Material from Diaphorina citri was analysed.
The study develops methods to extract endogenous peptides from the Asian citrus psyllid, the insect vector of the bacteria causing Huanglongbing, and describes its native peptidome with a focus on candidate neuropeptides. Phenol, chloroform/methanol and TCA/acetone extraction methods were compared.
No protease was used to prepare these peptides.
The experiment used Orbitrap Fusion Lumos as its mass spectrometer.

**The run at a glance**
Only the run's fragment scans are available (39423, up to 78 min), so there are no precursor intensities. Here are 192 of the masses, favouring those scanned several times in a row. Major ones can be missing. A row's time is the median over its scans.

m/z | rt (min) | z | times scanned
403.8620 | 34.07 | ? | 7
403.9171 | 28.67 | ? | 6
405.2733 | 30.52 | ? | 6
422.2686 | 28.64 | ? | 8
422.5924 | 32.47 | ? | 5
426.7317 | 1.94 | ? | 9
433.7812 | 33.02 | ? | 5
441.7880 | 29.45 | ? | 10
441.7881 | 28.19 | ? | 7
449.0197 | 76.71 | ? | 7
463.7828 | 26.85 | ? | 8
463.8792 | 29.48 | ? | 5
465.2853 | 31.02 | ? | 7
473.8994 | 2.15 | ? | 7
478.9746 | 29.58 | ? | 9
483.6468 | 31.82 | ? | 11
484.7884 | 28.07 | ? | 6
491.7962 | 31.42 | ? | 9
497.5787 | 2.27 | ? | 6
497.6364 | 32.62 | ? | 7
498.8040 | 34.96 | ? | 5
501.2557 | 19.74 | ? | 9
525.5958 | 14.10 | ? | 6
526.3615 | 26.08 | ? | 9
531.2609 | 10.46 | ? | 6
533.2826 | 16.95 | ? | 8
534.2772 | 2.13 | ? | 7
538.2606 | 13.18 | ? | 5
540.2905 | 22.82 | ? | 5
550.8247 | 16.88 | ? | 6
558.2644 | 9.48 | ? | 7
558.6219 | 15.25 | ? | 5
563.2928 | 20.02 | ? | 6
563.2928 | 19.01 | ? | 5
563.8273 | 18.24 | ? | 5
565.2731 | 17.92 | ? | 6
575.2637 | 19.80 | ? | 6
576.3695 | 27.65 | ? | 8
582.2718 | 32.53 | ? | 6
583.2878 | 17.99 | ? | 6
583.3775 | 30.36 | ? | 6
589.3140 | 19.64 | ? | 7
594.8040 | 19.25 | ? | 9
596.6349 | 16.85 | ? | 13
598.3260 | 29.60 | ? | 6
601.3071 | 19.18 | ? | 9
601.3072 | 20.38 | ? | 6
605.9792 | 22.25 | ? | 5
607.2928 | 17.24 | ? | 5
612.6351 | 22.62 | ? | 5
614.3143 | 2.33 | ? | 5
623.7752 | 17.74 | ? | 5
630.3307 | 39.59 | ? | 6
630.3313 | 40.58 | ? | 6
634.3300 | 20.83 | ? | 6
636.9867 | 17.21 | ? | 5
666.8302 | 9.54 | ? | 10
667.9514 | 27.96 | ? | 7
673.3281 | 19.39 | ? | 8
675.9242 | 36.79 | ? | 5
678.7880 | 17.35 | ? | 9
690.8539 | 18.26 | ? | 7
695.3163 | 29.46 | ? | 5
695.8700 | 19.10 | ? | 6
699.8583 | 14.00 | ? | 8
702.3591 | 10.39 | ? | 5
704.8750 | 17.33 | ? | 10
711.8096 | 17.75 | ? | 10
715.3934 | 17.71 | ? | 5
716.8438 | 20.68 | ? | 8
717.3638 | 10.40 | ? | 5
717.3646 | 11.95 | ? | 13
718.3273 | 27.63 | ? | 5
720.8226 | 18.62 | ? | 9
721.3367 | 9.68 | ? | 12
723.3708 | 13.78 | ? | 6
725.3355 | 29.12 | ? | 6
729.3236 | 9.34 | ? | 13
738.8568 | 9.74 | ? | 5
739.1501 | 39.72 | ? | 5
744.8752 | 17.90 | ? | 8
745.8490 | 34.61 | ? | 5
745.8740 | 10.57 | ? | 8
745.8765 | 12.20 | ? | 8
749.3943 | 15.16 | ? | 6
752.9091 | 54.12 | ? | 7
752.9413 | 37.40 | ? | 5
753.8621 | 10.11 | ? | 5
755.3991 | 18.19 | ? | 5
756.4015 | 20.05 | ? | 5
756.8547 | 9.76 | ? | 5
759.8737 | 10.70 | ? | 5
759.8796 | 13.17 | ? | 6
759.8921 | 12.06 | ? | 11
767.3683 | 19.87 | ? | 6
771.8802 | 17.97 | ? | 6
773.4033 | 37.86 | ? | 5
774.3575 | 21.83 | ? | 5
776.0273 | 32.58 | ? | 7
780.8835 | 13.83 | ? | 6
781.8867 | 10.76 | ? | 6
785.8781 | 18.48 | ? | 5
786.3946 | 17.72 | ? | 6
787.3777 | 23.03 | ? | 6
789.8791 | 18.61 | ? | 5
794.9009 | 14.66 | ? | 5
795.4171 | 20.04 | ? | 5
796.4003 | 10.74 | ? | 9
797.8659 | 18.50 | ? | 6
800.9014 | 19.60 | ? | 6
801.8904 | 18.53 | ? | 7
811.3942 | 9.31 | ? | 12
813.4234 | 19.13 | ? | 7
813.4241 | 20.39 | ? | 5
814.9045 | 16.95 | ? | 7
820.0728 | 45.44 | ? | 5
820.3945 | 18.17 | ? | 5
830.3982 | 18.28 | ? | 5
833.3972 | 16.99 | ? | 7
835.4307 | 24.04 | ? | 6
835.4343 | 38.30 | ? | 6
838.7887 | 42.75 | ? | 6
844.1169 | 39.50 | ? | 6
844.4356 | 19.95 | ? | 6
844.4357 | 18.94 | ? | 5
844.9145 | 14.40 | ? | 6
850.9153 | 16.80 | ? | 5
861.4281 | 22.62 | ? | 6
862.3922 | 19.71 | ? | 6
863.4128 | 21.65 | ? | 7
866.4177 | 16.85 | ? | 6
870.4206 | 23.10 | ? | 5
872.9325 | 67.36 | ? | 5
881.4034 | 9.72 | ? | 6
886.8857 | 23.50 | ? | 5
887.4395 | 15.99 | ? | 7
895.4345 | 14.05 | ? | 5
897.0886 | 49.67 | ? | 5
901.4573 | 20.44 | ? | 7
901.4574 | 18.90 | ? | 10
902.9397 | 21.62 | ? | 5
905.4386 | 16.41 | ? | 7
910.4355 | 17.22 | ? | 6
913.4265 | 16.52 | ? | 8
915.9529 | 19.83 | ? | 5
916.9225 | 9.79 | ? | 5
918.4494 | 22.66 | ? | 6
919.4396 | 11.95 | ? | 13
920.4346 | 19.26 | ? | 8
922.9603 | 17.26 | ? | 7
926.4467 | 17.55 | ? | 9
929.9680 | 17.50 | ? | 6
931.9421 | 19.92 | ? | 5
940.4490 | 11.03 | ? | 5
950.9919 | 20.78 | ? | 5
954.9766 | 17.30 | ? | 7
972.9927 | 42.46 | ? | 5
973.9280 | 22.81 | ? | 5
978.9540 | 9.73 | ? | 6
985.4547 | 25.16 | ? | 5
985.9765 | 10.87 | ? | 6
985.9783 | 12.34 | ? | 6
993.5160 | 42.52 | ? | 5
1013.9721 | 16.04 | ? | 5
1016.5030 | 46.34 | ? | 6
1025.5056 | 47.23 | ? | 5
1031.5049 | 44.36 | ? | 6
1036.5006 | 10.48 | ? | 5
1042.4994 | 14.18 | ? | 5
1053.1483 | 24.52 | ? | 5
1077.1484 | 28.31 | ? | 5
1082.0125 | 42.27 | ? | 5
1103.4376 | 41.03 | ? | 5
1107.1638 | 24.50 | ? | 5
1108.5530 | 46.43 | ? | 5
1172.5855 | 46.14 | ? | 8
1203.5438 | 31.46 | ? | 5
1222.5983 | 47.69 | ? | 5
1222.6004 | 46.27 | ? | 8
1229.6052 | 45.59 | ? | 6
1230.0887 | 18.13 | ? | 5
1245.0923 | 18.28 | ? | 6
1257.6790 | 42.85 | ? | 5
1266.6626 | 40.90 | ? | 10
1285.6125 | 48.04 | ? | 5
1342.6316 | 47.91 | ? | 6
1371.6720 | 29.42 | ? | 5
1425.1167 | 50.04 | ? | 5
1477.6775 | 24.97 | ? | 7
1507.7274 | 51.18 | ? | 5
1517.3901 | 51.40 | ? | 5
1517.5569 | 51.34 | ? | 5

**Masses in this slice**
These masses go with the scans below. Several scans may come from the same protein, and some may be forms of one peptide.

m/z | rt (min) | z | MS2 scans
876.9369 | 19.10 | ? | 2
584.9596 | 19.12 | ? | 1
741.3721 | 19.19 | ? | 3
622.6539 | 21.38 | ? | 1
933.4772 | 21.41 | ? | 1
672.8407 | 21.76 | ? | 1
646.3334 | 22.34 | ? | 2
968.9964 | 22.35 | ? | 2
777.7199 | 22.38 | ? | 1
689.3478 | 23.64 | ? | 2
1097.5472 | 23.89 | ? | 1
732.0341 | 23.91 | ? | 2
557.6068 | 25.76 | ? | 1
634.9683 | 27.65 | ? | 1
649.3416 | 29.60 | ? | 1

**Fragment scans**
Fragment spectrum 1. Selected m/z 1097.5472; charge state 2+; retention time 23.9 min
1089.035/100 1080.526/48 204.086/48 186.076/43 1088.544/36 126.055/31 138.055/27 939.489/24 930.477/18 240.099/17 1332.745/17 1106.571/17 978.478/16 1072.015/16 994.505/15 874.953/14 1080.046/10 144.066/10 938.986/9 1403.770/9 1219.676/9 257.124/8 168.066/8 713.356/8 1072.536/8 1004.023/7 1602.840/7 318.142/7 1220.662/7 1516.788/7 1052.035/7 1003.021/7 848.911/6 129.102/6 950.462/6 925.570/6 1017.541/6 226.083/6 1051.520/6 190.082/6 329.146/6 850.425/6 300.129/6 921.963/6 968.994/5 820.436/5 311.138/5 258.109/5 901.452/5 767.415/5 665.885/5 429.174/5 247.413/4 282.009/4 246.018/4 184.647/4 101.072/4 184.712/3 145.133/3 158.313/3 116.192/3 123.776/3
What it could be:
1. QEAIDRHQKLLAESEQQNG - almost certain, 99%
Protein: ATP synthase F1 subunit epsilon (LOC103517300, A0A1S3DF84)
Labelled peaks:
101.072,a1
190.082,y2
240.099,b2-18
257.124,int. QQ
258.109,b2
300.129,y3-18
311.138,b3-18
318.142,y3
329.146,b3
429.174,y4-17
713.356,b6
850.425,b7
874.953,b15^2
930.477,b16-17^2
938.986,b16^2
968.994,y17^2
978.478,b8
994.505,b17-17^2
1003.021,b17^2
1051.520,b18-17^2
1088.544,precursor-18^2
1089.035,precursor-17^2
1106.571,b9
1219.676,b10
1332.745,b11
1403.770,b12
1602.840,b14-17

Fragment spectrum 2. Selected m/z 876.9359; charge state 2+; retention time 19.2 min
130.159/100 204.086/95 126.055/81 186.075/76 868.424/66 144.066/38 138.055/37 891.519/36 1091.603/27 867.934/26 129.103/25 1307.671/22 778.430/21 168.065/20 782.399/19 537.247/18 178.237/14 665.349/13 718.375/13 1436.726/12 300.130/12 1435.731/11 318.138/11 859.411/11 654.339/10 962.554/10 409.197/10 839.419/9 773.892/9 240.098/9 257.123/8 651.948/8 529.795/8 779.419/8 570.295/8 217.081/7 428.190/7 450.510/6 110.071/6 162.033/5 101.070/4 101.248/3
Against scan 1, this peptide measures about 441.22 Da lighter. Shared peaks include that scan's y3. Moved by the same mass: that scan's b7 to 409.197 (b3 here), b8 to 537.247 (b4 here), b9 to 665.349 (b5 here), b11 to 891.519 (b7 here), b12 to 962.554 (b8 here).
What it could be:
1. DRHQKLLAESEQQNG - almost certain, 99%
Protein: ATP synthase F1 subunit epsilon (LOC103517300, A0A1S3DF84)
Labelled peaks:
101.070,imm(Q)
110.071,imm(H)
300.130,y3-18
318.138,y3
409.197,b3
428.190,y4-18
537.247,b4
654.339,b11^2
665.349,b5
718.375,b12^2
773.892,b13-17^2
778.430,b6
782.399,b13^2
839.419,b14^2
867.934,precursor-18^2
868.424,precursor-17^2
891.519,b7
962.554,b8
1091.603,b9
1307.671,b11
1435.731,b12
1436.726,b12 isotope

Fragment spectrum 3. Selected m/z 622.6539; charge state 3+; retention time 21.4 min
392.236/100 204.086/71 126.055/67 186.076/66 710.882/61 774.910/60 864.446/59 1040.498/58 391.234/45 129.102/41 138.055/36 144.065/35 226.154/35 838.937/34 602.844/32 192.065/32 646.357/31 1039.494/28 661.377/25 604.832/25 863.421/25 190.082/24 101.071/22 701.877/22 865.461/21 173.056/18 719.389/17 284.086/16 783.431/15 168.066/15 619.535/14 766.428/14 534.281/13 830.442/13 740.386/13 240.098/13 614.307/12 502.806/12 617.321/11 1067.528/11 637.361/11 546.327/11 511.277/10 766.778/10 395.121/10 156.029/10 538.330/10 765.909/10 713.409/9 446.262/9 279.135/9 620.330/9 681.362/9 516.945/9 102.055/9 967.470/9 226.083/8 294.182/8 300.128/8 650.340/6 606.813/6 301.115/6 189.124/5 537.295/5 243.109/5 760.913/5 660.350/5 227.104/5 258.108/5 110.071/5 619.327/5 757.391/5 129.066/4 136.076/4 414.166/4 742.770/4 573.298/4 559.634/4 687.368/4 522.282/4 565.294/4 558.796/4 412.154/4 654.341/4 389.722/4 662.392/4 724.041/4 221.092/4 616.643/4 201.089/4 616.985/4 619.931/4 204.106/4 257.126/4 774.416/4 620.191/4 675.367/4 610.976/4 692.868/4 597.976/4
Compared with scan 2, the neutral mass is about 113.08 Da heavier. Moved by the same mass, divided by the ion's charge: that scan's b3 to 522.282 (b4 here), b4 to 650.340 (b5 here), b11^2 to 710.882 (b12^2 here), b12^2 to 774.910 (b13^2 here), b13^2 to 838.937 (b14^2 here).
What it could be:
1. IDRHQKLLAESEQQNG - almost certain, 99%
Protein: ATP synthase F1 subunit epsilon (LOC103517300, A0A1S3DF84)
Labelled peaks:
101.071,imm(Q)
102.055,imm(E)
110.071,imm(H)
173.056,y2-17
190.082,y2
300.128,y3-18
301.115,y3-17
389.722,b6^2
446.262,b7^2
502.806,b8^2
522.282,b4
538.330,b9^2
602.844,b10^2
616.643,precursor-18^3
616.985,precursor-17^3
637.361,b11-18^2
646.357,b11^2
650.340,b5
701.877,b12-18^2
710.882,b12^2
765.909,b13-18^2
774.910,b13^2
830.442,b14-17^2
838.937,b14^2

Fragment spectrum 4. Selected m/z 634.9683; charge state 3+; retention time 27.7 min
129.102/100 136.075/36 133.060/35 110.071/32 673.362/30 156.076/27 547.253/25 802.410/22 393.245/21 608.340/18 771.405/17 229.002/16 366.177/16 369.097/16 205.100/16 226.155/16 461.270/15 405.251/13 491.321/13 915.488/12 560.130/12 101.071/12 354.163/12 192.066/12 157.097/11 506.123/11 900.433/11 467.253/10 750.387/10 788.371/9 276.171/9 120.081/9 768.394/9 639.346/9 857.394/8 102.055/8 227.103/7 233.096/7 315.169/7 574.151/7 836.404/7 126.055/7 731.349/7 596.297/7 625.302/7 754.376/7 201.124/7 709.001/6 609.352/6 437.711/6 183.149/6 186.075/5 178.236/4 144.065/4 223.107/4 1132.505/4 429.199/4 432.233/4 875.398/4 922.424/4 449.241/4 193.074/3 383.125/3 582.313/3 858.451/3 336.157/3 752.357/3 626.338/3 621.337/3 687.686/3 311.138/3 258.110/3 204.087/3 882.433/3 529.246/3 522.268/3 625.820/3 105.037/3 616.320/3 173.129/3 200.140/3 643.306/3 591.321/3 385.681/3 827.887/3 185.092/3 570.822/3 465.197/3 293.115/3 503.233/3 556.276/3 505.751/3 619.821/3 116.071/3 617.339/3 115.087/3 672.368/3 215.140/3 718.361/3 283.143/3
What it could be:
1. TMKADPSGSQEYFKTVN - almost certain, 99%
Protein: thioredoxin-dependent peroxiredoxin (LOC103507521, A0A1S4E9G9)
Labelled peaks:
101.071,imm(Q)
102.055,imm(E)
120.081,imm(F)
133.060,y1
136.075,imm(Y)
205.100,a2
233.096,b2
315.169,y3-18
366.177,b7^2
385.681,b8-18^2
429.199,b9-18^2
432.233,b4
461.270,y4
505.751,y8-18^2
529.246,b5-18
547.253,b5
591.321,y5-17
608.340,y5
731.349,b7
754.376,y6-17
771.405,y6
788.371,b8
827.887,b15-17^2
836.404,b15^2
857.394,b9-18
875.398,b9
882.433,y7-18
900.433,y7
1132.505,b11

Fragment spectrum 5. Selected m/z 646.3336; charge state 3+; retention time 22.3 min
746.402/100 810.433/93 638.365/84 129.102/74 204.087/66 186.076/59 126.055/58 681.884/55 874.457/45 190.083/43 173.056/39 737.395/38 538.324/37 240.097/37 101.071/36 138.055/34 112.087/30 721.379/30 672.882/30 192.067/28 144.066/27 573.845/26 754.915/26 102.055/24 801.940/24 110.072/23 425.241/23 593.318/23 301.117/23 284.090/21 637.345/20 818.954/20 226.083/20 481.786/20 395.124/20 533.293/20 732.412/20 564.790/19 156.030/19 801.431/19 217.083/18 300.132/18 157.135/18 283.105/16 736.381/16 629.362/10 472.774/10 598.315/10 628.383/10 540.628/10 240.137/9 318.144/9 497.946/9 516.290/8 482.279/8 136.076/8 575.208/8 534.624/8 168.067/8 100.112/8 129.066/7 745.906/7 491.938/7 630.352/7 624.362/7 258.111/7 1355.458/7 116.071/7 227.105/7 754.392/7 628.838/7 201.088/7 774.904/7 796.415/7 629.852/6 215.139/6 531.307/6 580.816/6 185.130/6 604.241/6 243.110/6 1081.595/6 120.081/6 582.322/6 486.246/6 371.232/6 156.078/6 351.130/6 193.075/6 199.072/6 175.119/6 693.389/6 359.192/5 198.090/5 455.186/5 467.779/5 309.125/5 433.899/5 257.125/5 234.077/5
Compared with scan 3, this peptide measures about 71.04 Da heavier. The peaks in common include scan 3's y2. Moved by the same mass, divided by the ion's charge: scan 3's b4 to 593.318 (b5 here), b5 to 721.379 (b6 here), b6^2 to 425.241 (b7^2 here), b7^2 to 481.786 (b8^2 here), b8^2 to 538.324 (b9^2 here).
What it could be:
1. AIDRHQKLLAESEQQNG - almost certain, 99%
Protein: ATP synthase F1 subunit epsilon (LOC103517300, A0A1S3DF84)
Labelled peaks:
101.071,imm(Q)
102.055,imm(E)
110.072,imm(H)
112.087,imm(R-17)
157.135,a2
173.056,y2-17
185.130,b2
190.083,y2
199.072,int. ES-18
201.088,int. AE
217.083,int. ES
240.097,int. EQ-18
243.110,int. QN
257.125,int. QQ
258.111,int. EQ
300.132,y3-18
301.117,y3-17
318.144,y3
425.241,b7^2
472.774,b8-18^2
481.786,b8^2
538.324,b9^2
573.845,b10^2
593.318,b5
629.362,b11-18^2
629.852,b11-17^2
630.352,b11-17^2 isotope
638.365,b11^2
672.882,b12-18^2
681.884,b12^2
721.379,b6
737.395,b13-18^2
746.402,b13^2
801.431,b14-18^2
810.433,b14^2
874.457,b15^2

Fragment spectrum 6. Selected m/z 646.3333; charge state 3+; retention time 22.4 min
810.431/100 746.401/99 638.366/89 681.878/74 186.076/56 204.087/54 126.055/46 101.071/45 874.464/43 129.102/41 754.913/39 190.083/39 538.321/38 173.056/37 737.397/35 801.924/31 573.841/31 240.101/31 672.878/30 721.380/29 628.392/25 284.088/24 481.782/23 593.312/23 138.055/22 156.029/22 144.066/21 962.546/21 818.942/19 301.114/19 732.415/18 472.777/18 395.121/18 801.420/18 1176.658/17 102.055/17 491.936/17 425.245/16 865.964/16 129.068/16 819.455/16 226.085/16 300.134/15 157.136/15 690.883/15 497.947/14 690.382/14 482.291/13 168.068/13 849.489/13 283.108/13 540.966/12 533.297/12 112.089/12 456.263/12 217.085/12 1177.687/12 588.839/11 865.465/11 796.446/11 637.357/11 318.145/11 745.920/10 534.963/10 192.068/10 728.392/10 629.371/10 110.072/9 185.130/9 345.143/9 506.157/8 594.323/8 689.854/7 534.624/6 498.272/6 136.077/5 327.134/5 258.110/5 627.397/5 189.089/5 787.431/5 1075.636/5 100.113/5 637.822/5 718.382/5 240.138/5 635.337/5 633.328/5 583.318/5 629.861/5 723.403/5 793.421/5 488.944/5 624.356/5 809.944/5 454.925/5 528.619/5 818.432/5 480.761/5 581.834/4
Same precursor as scan 5 and at about the same time. The peaks in common include that scan's b10^2, b11^2, b12^2, b13^2, b14^2, b15^2, y2 and y3.
What it could be:
1. AIDRHQKLLAESEQQNG - almost certain, 99%
Protein: ATP synthase F1 subunit epsilon (LOC103517300, A0A1S3DF84)
Labelled peaks:
101.071,imm(Q)
102.055,imm(E)
110.072,imm(H)
112.089,imm(R-17)
157.136,a2
173.056,y2-17
185.130,b2
189.089,int. ES-28
190.083,y2
217.085,int. ES
258.110,int. EQ
301.114,y3-17
318.145,y3
345.143,int. SEQ
425.245,b7^2
456.263,b4
472.777,b8-18^2
481.782,b8^2
538.321,b9^2
573.841,b10^2
593.312,b5
629.861,b11-17^2
638.366,b11^2
672.878,b12-18^2
681.878,b12^2
721.380,b6
737.397,b13-18^2
746.401,b13^2
801.420,b14-18^2
801.924,b14-17^2
810.431,b14^2
865.465,b15-18^2
865.964,b15-18^2 isotope
874.464,b15^2
962.546,b8
1075.636,b9

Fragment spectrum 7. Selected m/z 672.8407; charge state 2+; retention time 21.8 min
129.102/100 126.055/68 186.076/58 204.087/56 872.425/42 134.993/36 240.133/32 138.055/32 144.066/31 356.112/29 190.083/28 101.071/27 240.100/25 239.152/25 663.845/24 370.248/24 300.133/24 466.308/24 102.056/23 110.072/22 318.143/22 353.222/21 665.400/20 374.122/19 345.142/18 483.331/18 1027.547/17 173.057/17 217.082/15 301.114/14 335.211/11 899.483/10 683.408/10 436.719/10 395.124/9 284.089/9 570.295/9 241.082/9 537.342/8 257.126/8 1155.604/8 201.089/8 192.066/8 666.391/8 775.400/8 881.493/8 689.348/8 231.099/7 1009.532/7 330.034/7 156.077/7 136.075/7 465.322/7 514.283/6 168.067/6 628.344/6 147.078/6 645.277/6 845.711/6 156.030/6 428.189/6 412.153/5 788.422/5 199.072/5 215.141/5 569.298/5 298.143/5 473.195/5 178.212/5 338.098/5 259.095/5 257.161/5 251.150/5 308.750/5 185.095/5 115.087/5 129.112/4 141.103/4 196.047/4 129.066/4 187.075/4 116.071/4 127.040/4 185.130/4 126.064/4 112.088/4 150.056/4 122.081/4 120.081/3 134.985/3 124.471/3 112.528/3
Relative to scan 2, the neutral mass is about 408.19 Da lighter. Recurring here: scan 2's y3. Shifted by that mass: scan 2's b5 to 257.161 (b2 here), b6 to 370.248 (b3 here), b7 to 483.331 (b4 here), b9 to 683.408 (b6 here), b11 to 899.483 (b8 here).
What it could be:
1. QKLLAESEQQNG - almost certain, 99%
Protein: ATP synthase F1 subunit epsilon (LOC103517300, A0A1S3DF84)
Labelled peaks:
101.071,a1
102.056,imm(E)
173.057,y2-17
190.083,y2
239.152,b2-18
240.133,b2-17
257.161,b2
300.133,y3-18
301.114,y3-17
318.143,y3
345.142,int. SEQ
353.222,b3-17
370.248,b3
428.189,y4-18
465.322,b4-18
466.308,b4-17
483.331,b4
514.283,b9^2
537.342,b5-17
569.298,b10-18^2
663.845,precursor-18^2
665.400,b6-18
666.391,b6-17
683.408,b6
899.483,b8
1009.532,b9-18
1027.547,b9
1155.604,b10

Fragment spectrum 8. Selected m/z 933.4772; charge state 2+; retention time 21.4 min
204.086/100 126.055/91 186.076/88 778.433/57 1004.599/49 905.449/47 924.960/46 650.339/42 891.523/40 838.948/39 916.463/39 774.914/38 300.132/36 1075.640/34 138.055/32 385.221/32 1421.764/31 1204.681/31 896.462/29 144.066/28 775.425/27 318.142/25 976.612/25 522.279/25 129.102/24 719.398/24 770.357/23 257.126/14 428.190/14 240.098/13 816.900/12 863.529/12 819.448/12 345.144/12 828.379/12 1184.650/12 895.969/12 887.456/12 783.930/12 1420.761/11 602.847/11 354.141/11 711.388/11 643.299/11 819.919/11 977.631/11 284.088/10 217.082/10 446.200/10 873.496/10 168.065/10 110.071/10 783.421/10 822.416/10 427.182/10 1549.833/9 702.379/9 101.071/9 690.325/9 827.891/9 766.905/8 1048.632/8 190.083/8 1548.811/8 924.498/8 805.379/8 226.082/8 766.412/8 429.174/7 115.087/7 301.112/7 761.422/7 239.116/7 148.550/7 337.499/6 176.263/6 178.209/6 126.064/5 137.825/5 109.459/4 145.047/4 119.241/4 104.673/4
Same neutral mass as scan 3, in a different charge state and at about the same time. Shared peaks include that scan's b4, b5, b10^2, b13^2, b14^2 and y2.
What it could be:
1. IDRHQKLLAESEQQNG - almost certain, 99%
Protein: ATP synthase F1 subunit epsilon (LOC103517300, A0A1S3DF84)
Labelled peaks:
101.071,imm(Q)
110.071,imm(H)
190.083,y2
300.132,y3-18
301.112,y3-17
318.142,y3
345.144,int. SEQ
385.221,b3
428.190,y4-18
429.174,y4-17
446.200,y4
522.279,b4
602.847,b10^2
650.339,b5
702.379,b12-17^2
774.914,b13^2
778.433,b6
838.948,b14^2
863.529,a7
887.456,b15-17^2
891.523,b7
895.969,b15^2
924.960,precursor-17^2
976.612,a8
1004.599,b8
1075.640,b9
1204.681,b10
1420.761,b12
1548.811,b13

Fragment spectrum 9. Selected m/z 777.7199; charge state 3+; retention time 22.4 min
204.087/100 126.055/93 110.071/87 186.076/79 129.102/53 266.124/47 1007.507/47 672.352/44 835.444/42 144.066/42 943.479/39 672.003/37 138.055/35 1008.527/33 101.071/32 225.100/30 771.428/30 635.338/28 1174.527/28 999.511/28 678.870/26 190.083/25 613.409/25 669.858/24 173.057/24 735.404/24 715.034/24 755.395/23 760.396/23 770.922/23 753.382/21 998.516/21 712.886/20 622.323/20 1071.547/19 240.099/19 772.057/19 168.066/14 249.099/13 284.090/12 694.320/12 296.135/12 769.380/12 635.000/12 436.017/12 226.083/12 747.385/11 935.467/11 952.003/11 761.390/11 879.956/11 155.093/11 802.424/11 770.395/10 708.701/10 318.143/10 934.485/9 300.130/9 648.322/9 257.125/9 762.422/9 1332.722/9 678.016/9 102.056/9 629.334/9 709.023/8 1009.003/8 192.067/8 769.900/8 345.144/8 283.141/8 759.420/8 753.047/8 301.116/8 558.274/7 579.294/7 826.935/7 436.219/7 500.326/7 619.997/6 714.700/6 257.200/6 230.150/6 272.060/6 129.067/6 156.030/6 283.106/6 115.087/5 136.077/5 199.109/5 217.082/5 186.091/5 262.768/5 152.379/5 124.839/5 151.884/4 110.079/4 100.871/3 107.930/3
Compared with scan 1, the neutral mass is about 137.06 Da heavier. Shared peaks include scan 1's y2 and y3. Moved by the same mass, divided by the ion's charge: scan 1's b15^2 to 943.479 (b16^2 here), b16^2 to 1007.507 (b17^2 here), b17^2 to 1071.547 (b18^2 here).
What it could be:
1. HQEAIDRHQKLLAESEQQNG - almost certain, 99%
Protein: ATP synthase F1 subunit epsilon (LOC103517300, A0A1S3DF84)
Labelled peaks:
101.071,imm(Q)
102.056,imm(E)
110.071,imm(H)
173.057,y2-17
190.083,y2
249.099,b2-17
266.124,b2
300.130,y3-18
301.116,y3-17
318.143,y3
345.144,int. SEQ
558.274,b9^2
579.294,b5
622.323,b10^2
669.858,b11-18^2
678.870,b11^2
694.320,b6
735.404,b12^2
762.422,b13-17^2
770.922,b13^2
771.428,b13^2 isotope
772.057,precursor-17^3
826.935,b14-17^2
835.444,b14^2
934.485,b16-18^2
943.479,b16^2
998.516,b17-18^2
1007.507,b17^2
1071.547,b18^2

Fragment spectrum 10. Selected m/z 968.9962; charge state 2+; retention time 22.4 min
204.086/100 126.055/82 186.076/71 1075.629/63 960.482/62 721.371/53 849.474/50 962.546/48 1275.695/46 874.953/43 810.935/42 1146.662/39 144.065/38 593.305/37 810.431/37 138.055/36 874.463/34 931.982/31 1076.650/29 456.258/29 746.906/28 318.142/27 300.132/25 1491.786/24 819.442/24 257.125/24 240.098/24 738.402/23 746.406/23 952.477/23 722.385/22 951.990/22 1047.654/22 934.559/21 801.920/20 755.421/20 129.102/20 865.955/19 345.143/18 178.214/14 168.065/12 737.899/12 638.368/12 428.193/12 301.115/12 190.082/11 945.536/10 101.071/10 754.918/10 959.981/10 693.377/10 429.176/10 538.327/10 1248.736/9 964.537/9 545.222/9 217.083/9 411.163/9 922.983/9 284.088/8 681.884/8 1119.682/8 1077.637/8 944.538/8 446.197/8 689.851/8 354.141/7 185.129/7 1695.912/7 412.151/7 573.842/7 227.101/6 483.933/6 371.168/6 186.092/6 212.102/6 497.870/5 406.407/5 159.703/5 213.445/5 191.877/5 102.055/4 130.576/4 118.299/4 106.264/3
Same neutral mass as scan 6, in a different charge state and at about the same time. The peaks in common include scan 6's b10^2, b11^2, b12^2, b13^2, b14^2, b15^2, y2 and y3.
What it could be:
1. AIDRHQKLLAESEQQNG - almost certain, 99%
Protein: ATP synthase F1 subunit epsilon (LOC103517300, A0A1S3DF84)
Labelled peaks:
101.071,imm(Q)
102.055,imm(E)
185.129,b2
190.082,y2
217.083,int. ES
257.125,int. QQ
300.132,y3-18
301.115,y3-17
318.142,y3
345.143,int. SEQ
371.168,int. QQN
428.193,y4-18
429.176,y4-17
446.197,y4
456.258,b4
538.327,b9^2
573.842,b10^2
593.305,b5
638.368,b11^2
681.884,b12^2
693.377,a6
721.371,b6
737.899,b13-17^2
746.406,b13^2
746.906,b13^2 isotope
801.920,b14-17^2
810.431,b14^2
810.935,b14^2 isotope
849.474,b7
865.955,b15-17^2
874.463,b15^2
922.983,b16-17^2
934.559,a8
944.538,b8-18
945.536,b8-17
959.981,precursor-18^2
960.482,precursor-17^2
962.546,b8
1075.629,b9
1146.662,b10
1275.695,b11
1491.786,b13

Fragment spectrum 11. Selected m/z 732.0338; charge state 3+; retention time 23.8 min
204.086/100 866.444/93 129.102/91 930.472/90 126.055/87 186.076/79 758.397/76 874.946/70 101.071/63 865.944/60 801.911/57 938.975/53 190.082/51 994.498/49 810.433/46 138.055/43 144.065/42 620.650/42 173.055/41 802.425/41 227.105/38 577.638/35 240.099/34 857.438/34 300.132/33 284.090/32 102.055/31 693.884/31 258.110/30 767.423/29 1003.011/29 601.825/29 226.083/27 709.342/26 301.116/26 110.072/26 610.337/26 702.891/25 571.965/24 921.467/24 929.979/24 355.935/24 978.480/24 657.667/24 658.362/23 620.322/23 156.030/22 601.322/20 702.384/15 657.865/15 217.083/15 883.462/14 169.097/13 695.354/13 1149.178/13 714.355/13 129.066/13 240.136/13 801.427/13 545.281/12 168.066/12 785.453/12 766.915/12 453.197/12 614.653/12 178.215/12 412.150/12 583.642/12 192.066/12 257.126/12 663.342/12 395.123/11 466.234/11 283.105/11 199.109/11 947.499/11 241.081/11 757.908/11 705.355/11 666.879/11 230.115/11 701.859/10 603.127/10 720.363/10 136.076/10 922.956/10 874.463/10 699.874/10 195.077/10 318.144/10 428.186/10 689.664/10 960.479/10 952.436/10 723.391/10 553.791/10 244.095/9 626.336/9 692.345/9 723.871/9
The same neutral mass as scan 1, in a different charge state and at about the same time. Recurring here: that scan's b2, b8, b15^2, b16^2, b17^2, y2 and y3.
What it could be:
1. QEAIDRHQKLLAESEQQNG - almost certain, 99%
Protein: ATP synthase F1 subunit epsilon (LOC103517300, A0A1S3DF84)
Labelled peaks:
101.071,a1
102.055,imm(E)
110.072,imm(H)
173.055,y2-17
190.082,y2
217.083,int. ES
230.115,a2
240.099,b2-18
241.081,b2-17
257.126,int. QQ
258.110,b2
300.132,y3-18
301.116,y3-17
318.144,y3
545.281,b9-17^2
553.791,b9^2
601.322,b10-18^2
601.825,b10-17^2
610.337,b10^2
657.865,b11-18^2
658.362,b11-17^2
666.879,b11^2
693.884,b12-17^2
695.354,b6-18
702.384,b12^2
702.891,b12^2 isotope
757.908,b13-18^2
758.397,b13-17^2
766.915,b13^2
801.427,b14-18^2
801.911,b14-17^2
810.433,b14^2
865.944,b15-18^2
866.444,b15-17^2
874.946,b15^2
929.979,b16-18^2
930.472,b16-17^2
938.975,b16^2
960.479,b8-18
978.480,b8
994.498,b17-17^2
1003.011,b17^2

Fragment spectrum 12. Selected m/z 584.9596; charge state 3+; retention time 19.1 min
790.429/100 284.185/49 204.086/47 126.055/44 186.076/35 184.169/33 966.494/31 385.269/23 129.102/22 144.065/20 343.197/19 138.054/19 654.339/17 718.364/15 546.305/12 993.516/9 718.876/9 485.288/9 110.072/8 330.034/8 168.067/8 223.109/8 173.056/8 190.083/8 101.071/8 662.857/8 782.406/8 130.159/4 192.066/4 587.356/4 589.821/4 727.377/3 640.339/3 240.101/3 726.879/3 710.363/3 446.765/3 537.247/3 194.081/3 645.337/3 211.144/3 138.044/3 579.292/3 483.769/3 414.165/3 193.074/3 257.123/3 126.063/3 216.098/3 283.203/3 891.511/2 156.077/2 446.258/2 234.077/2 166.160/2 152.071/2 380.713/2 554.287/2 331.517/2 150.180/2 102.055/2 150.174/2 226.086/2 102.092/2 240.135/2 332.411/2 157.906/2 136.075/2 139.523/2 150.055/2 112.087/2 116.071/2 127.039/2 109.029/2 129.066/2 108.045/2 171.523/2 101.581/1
Same neutral mass as scan 2, at another charge and at about the same time. Recurring here: that scan's b4, b7, b11^2, b12^2 and b13^2.
What it could be:
1. DRHQKLLAESEQQNG - highly likely, 90%
Protein: ATP synthase F1 subunit epsilon (LOC103517300, A0A1S3DF84)
Labelled peaks:
101.071,imm(Q)
102.055,imm(E)
110.072,imm(H)
112.087,imm(R-17)
173.056,y2-17
190.083,y2
380.713,b6-18^2
446.258,b7^2
537.247,b4
546.305,b9^2
579.292,precursor-17^3
589.821,b10^2
645.337,b11-18^2
654.339,b11^2
718.364,b12^2
782.406,b13^2
891.511,b7

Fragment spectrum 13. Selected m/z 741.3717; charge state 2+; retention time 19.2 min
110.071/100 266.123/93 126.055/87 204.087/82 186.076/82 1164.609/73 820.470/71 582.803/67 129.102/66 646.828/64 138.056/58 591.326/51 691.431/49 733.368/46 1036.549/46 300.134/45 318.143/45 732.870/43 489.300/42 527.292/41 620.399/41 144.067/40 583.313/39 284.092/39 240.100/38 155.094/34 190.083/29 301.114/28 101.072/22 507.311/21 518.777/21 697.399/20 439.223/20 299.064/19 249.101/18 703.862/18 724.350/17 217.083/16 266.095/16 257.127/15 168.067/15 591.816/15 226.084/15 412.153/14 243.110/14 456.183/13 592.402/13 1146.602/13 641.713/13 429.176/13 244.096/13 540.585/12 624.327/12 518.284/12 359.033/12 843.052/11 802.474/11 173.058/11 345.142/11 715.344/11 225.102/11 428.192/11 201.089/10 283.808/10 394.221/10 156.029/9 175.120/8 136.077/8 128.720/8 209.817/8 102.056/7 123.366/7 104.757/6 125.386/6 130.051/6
Relative to scan 7, this peptide measures about 137.06 Da heavier. The peaks in common include scan 7's y2 and y3. Shifted by that mass: that scan's b2 to 394.221 (b3 here), b3 to 507.311 (b4 here), b4 to 620.399 (b5 here), b6 to 820.470 (b7 here), b8 to 1036.549 (b9 here).
What it could be:
1. HQKLLAESEQQNG - almost certain, 99%
Protein: ATP synthase F1 subunit epsilon (LOC103517300, A0A1S3DF84)
Labelled peaks:
101.072,imm(Q)
102.056,imm(E)
110.071,imm(H)
173.058,y2-17
190.083,y2
201.089,int. AE
217.083,int. ES
243.110,int. QN
249.101,b2-17
257.127,int. QQ
266.123,b2
300.134,y3-18
301.114,y3-17
318.143,y3
345.142,int. SEQ
394.221,b3
428.192,y4-18
429.176,y4-17
489.300,b4-18
507.311,b4
518.777,b9^2
582.803,b10^2
620.399,b5
646.828,b11^2
691.431,b6
703.862,b12^2
732.870,precursor-17^2
733.368,precursor-17^2 isotope
802.474,b7-18
820.470,b7
1036.549,b9
1146.602,b10-18
1164.609,b10

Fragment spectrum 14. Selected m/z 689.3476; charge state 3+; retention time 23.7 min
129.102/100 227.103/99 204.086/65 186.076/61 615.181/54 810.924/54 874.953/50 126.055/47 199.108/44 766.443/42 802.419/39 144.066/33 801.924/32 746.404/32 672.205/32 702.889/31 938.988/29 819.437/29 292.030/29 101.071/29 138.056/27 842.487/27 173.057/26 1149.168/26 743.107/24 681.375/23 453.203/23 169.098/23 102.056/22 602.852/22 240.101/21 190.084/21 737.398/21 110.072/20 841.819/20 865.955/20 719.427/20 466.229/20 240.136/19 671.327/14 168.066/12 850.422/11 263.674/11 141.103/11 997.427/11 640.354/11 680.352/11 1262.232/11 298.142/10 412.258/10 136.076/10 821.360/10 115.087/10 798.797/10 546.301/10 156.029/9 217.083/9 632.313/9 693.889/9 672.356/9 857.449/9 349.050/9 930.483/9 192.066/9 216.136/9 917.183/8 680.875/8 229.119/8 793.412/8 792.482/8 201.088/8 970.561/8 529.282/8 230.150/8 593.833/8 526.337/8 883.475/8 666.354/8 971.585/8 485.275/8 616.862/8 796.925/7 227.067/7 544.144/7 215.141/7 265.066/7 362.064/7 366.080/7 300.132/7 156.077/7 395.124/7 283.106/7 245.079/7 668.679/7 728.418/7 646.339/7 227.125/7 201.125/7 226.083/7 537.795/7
Against scan 11, this peptide measures about 128.06 Da lighter. The peaks in common include scan 11's y2. Shifted by that mass, divided by the ion's charge: scan 11's b8 to 850.422 (b7 here), b10^2 to 546.301 (b9^2 here), b11^2 to 602.852 (b10^2 here), b13^2 to 702.889 (b12^2 here), b14^2 to 746.404 (b13^2 here).
What it could be:
1. EAIDRHQKLLAESEQQNG - almost certain, 99%
Protein: ATP synthase F1 subunit epsilon (LOC103517300, A0A1S3DF84)
Labelled peaks:
101.071,imm(Q)
102.056,a1
110.072,imm(H)
173.057,y2-17
190.084,y2
201.088,b2
300.132,y3-18
537.795,b9-17^2
546.301,b9^2
593.833,b10-18^2
602.852,b10^2
646.339,y17^3
693.889,b12-18^2
702.889,b12^2
737.398,b13-18^2
746.404,b13^2
801.924,b14-18^2
802.419,b14-17^2
810.924,b14^2
819.437,y14^2
850.422,b7
865.955,b15-18^2
874.953,b15^2
930.483,b16-17^2
938.988,b16^2

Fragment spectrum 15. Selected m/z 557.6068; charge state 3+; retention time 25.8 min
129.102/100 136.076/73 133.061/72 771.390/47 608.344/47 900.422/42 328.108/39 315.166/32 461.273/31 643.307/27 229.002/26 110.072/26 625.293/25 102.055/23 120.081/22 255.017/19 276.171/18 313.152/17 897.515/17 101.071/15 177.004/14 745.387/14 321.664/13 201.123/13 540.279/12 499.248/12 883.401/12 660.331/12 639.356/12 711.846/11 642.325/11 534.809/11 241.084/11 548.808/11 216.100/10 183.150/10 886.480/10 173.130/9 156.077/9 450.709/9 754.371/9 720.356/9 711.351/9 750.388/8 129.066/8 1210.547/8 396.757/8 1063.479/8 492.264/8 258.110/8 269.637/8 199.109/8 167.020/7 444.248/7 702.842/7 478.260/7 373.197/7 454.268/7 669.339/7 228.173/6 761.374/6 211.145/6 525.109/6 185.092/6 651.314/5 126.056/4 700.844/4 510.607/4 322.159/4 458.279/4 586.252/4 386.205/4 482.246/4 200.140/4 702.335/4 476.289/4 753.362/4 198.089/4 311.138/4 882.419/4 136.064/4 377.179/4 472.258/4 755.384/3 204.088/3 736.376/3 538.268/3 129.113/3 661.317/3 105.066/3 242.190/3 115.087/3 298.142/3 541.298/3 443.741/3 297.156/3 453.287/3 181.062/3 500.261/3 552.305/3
Against scan 4, this peptide measures about 232.08 Da lighter. The peaks in common include that scan's y1, y4, y5 and y6. Moved by the same mass, divided by the ion's charge: that scan's b5 to 315.166 (b3 here), b9 to 643.307 (b7 here), b11 to 900.422 (b9 here), b15^2 to 720.356 (b13^2 here).
What it could be:
1. KADPSGSQEYFKTVN - almost certain, 99%
Protein: thioredoxin-dependent peroxiredoxin (LOC103507521, A0A1S4E9G9)
Labelled peaks:
101.071,imm(Q)
102.055,imm(E)
120.081,imm(F)
133.061,y1
136.076,imm(Y)
173.130,int. TV-28
185.092,int. PS
198.089,int. SQ-18
200.140,b2
201.123,int. TV
216.100,int. SQ
258.110,int. QE
269.637,b6-18^2
276.171,int. FK
297.156,b3-18
298.142,b3-17
311.138,int. YF
313.152,b7-18^2
315.166,b3
322.159,b7^2
377.179,b8-18^2
386.205,y6^2
444.248,y4-17
450.709,b9^2
461.273,y4
476.289,int. FKTV
499.248,b5
538.268,b6-18
586.252,int. PSGSQE
608.344,y5
625.293,b7-18
643.307,b7
661.317,b12-17^2
711.351,b13-18^2
711.846,b13-18^2 isotope
720.356,b13^2
753.362,b8-18
754.371,y6-17
761.374,b14-17^2
771.390,y6
882.419,y7-18
900.422,b9
1063.479,b10
1210.547,b11

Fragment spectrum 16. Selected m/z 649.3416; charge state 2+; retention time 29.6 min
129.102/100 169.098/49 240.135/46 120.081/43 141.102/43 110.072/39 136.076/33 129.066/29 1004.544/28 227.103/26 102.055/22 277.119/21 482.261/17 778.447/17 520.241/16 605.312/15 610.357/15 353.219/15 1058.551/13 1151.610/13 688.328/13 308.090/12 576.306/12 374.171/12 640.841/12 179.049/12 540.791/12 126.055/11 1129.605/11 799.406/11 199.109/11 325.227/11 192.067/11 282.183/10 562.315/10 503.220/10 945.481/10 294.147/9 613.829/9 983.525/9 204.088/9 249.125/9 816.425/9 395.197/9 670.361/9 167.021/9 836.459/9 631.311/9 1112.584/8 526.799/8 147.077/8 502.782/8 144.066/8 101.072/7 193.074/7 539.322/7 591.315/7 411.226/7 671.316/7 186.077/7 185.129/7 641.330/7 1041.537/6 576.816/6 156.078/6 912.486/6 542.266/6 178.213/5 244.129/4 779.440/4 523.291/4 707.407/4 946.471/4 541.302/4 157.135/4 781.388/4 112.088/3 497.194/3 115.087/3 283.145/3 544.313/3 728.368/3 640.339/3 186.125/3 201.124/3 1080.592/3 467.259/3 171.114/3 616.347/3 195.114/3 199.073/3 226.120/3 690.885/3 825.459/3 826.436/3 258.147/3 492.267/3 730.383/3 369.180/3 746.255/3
What it could be:
1. APALEKPAPEFE-(-0.98) - almost certain, 99%
Protein: thioredoxin-dependent peroxiredoxin (LOC103507521, A0A1S4E9G9)
Labelled peaks:
102.055,imm(E)
120.081,imm(F)
129.066,y1-18
141.102,a2
147.077,y1
157.135,int. AL-28
169.098,b2
185.129,int. AL
199.109,int. PE-28
227.103,int. PE
240.135,b3
249.125,int. EF-28
258.147,int. EK
277.119,int. EF
282.183,int. PAL
294.147,y2
325.227,a4
353.219,b4
374.171,int. PEF
395.197,int. PAPE
411.226,int. PALE
482.261,b5
502.782,b10^2
520.241,y4
539.322,int. PALEK
542.266,int. PAPEF
576.306,b11^2
605.312,y11-17^2
610.357,b6
613.829,y11^2
640.339,precursor-18^2
640.841,precursor-17^2
688.328,y6
707.407,b7
778.447,b8
799.406,y7-17
816.425,y7
945.481,y8
1004.544,b10
1041.537,y9-17
1058.551,y9
1129.605,y10
1151.610,b11

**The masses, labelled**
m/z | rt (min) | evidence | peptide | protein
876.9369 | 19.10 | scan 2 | DRHQKLLAESEQQNG | ATP synthase F1 subunit epsilon (A0A1S3DF84)
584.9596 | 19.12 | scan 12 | DRHQKLLAESEQQNG | ATP synthase F1 subunit epsilon (A0A1S3DF84)
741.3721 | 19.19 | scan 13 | HQKLLAESEQQNG | ATP synthase F1 subunit epsilon (A0A1S3DF84)
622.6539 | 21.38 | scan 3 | IDRHQKLLAESEQQNG | ATP synthase F1 subunit epsilon (A0A1S3DF84)
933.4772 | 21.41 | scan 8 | IDRHQKLLAESEQQNG | ATP synthase F1 subunit epsilon (A0A1S3DF84)
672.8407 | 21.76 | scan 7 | QKLLAESEQQNG | ATP synthase F1 subunit epsilon (A0A1S3DF84)
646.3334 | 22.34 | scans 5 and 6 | AIDRHQKLLAESEQQNG | ATP synthase F1 subunit epsilon (A0A1S3DF84)
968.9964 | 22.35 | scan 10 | AIDRHQKLLAESEQQNG | ATP synthase F1 subunit epsilon (A0A1S3DF84)
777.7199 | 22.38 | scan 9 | HQEAIDRHQKLLAESEQQNG | ATP synthase F1 subunit epsilon (A0A1S3DF84)
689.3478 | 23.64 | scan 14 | EAIDRHQKLLAESEQQNG | ATP synthase F1 subunit epsilon (A0A1S3DF84)
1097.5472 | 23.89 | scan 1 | QEAIDRHQKLLAESEQQNG | ATP synthase F1 subunit epsilon (A0A1S3DF84)
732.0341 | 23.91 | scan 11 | QEAIDRHQKLLAESEQQNG | ATP synthase F1 subunit epsilon (A0A1S3DF84)
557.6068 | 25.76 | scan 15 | KADPSGSQEYFKTVN | thioredoxin-dependent peroxiredoxin (A0A1S4E9G9)
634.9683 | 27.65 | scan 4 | TMKADPSGSQEYFKTVN | thioredoxin-dependent peroxiredoxin (A0A1S4E9G9)
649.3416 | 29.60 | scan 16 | APALEKPAPEFE-(-0.98) | thioredoxin-dependent peroxiredoxin (A0A1S4E9G9)

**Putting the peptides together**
- Scans 1, 2, 3, 5, 6, 7, 8, 9, 10, 11, 12, 13 and 14: 8 peptides of ATP synthase F1 subunit epsilon (LOC103517300, A0A1S3DF84). These scans cover residues 91-110 of its 110 residues.
- Scans 4, 15 and 16: 3 peptides of thioredoxin-dependent peroxiredoxin (LOC103507521, A0A1S4E9G9). These scans cover residues 2-13 and 179-195 of its 195 residues.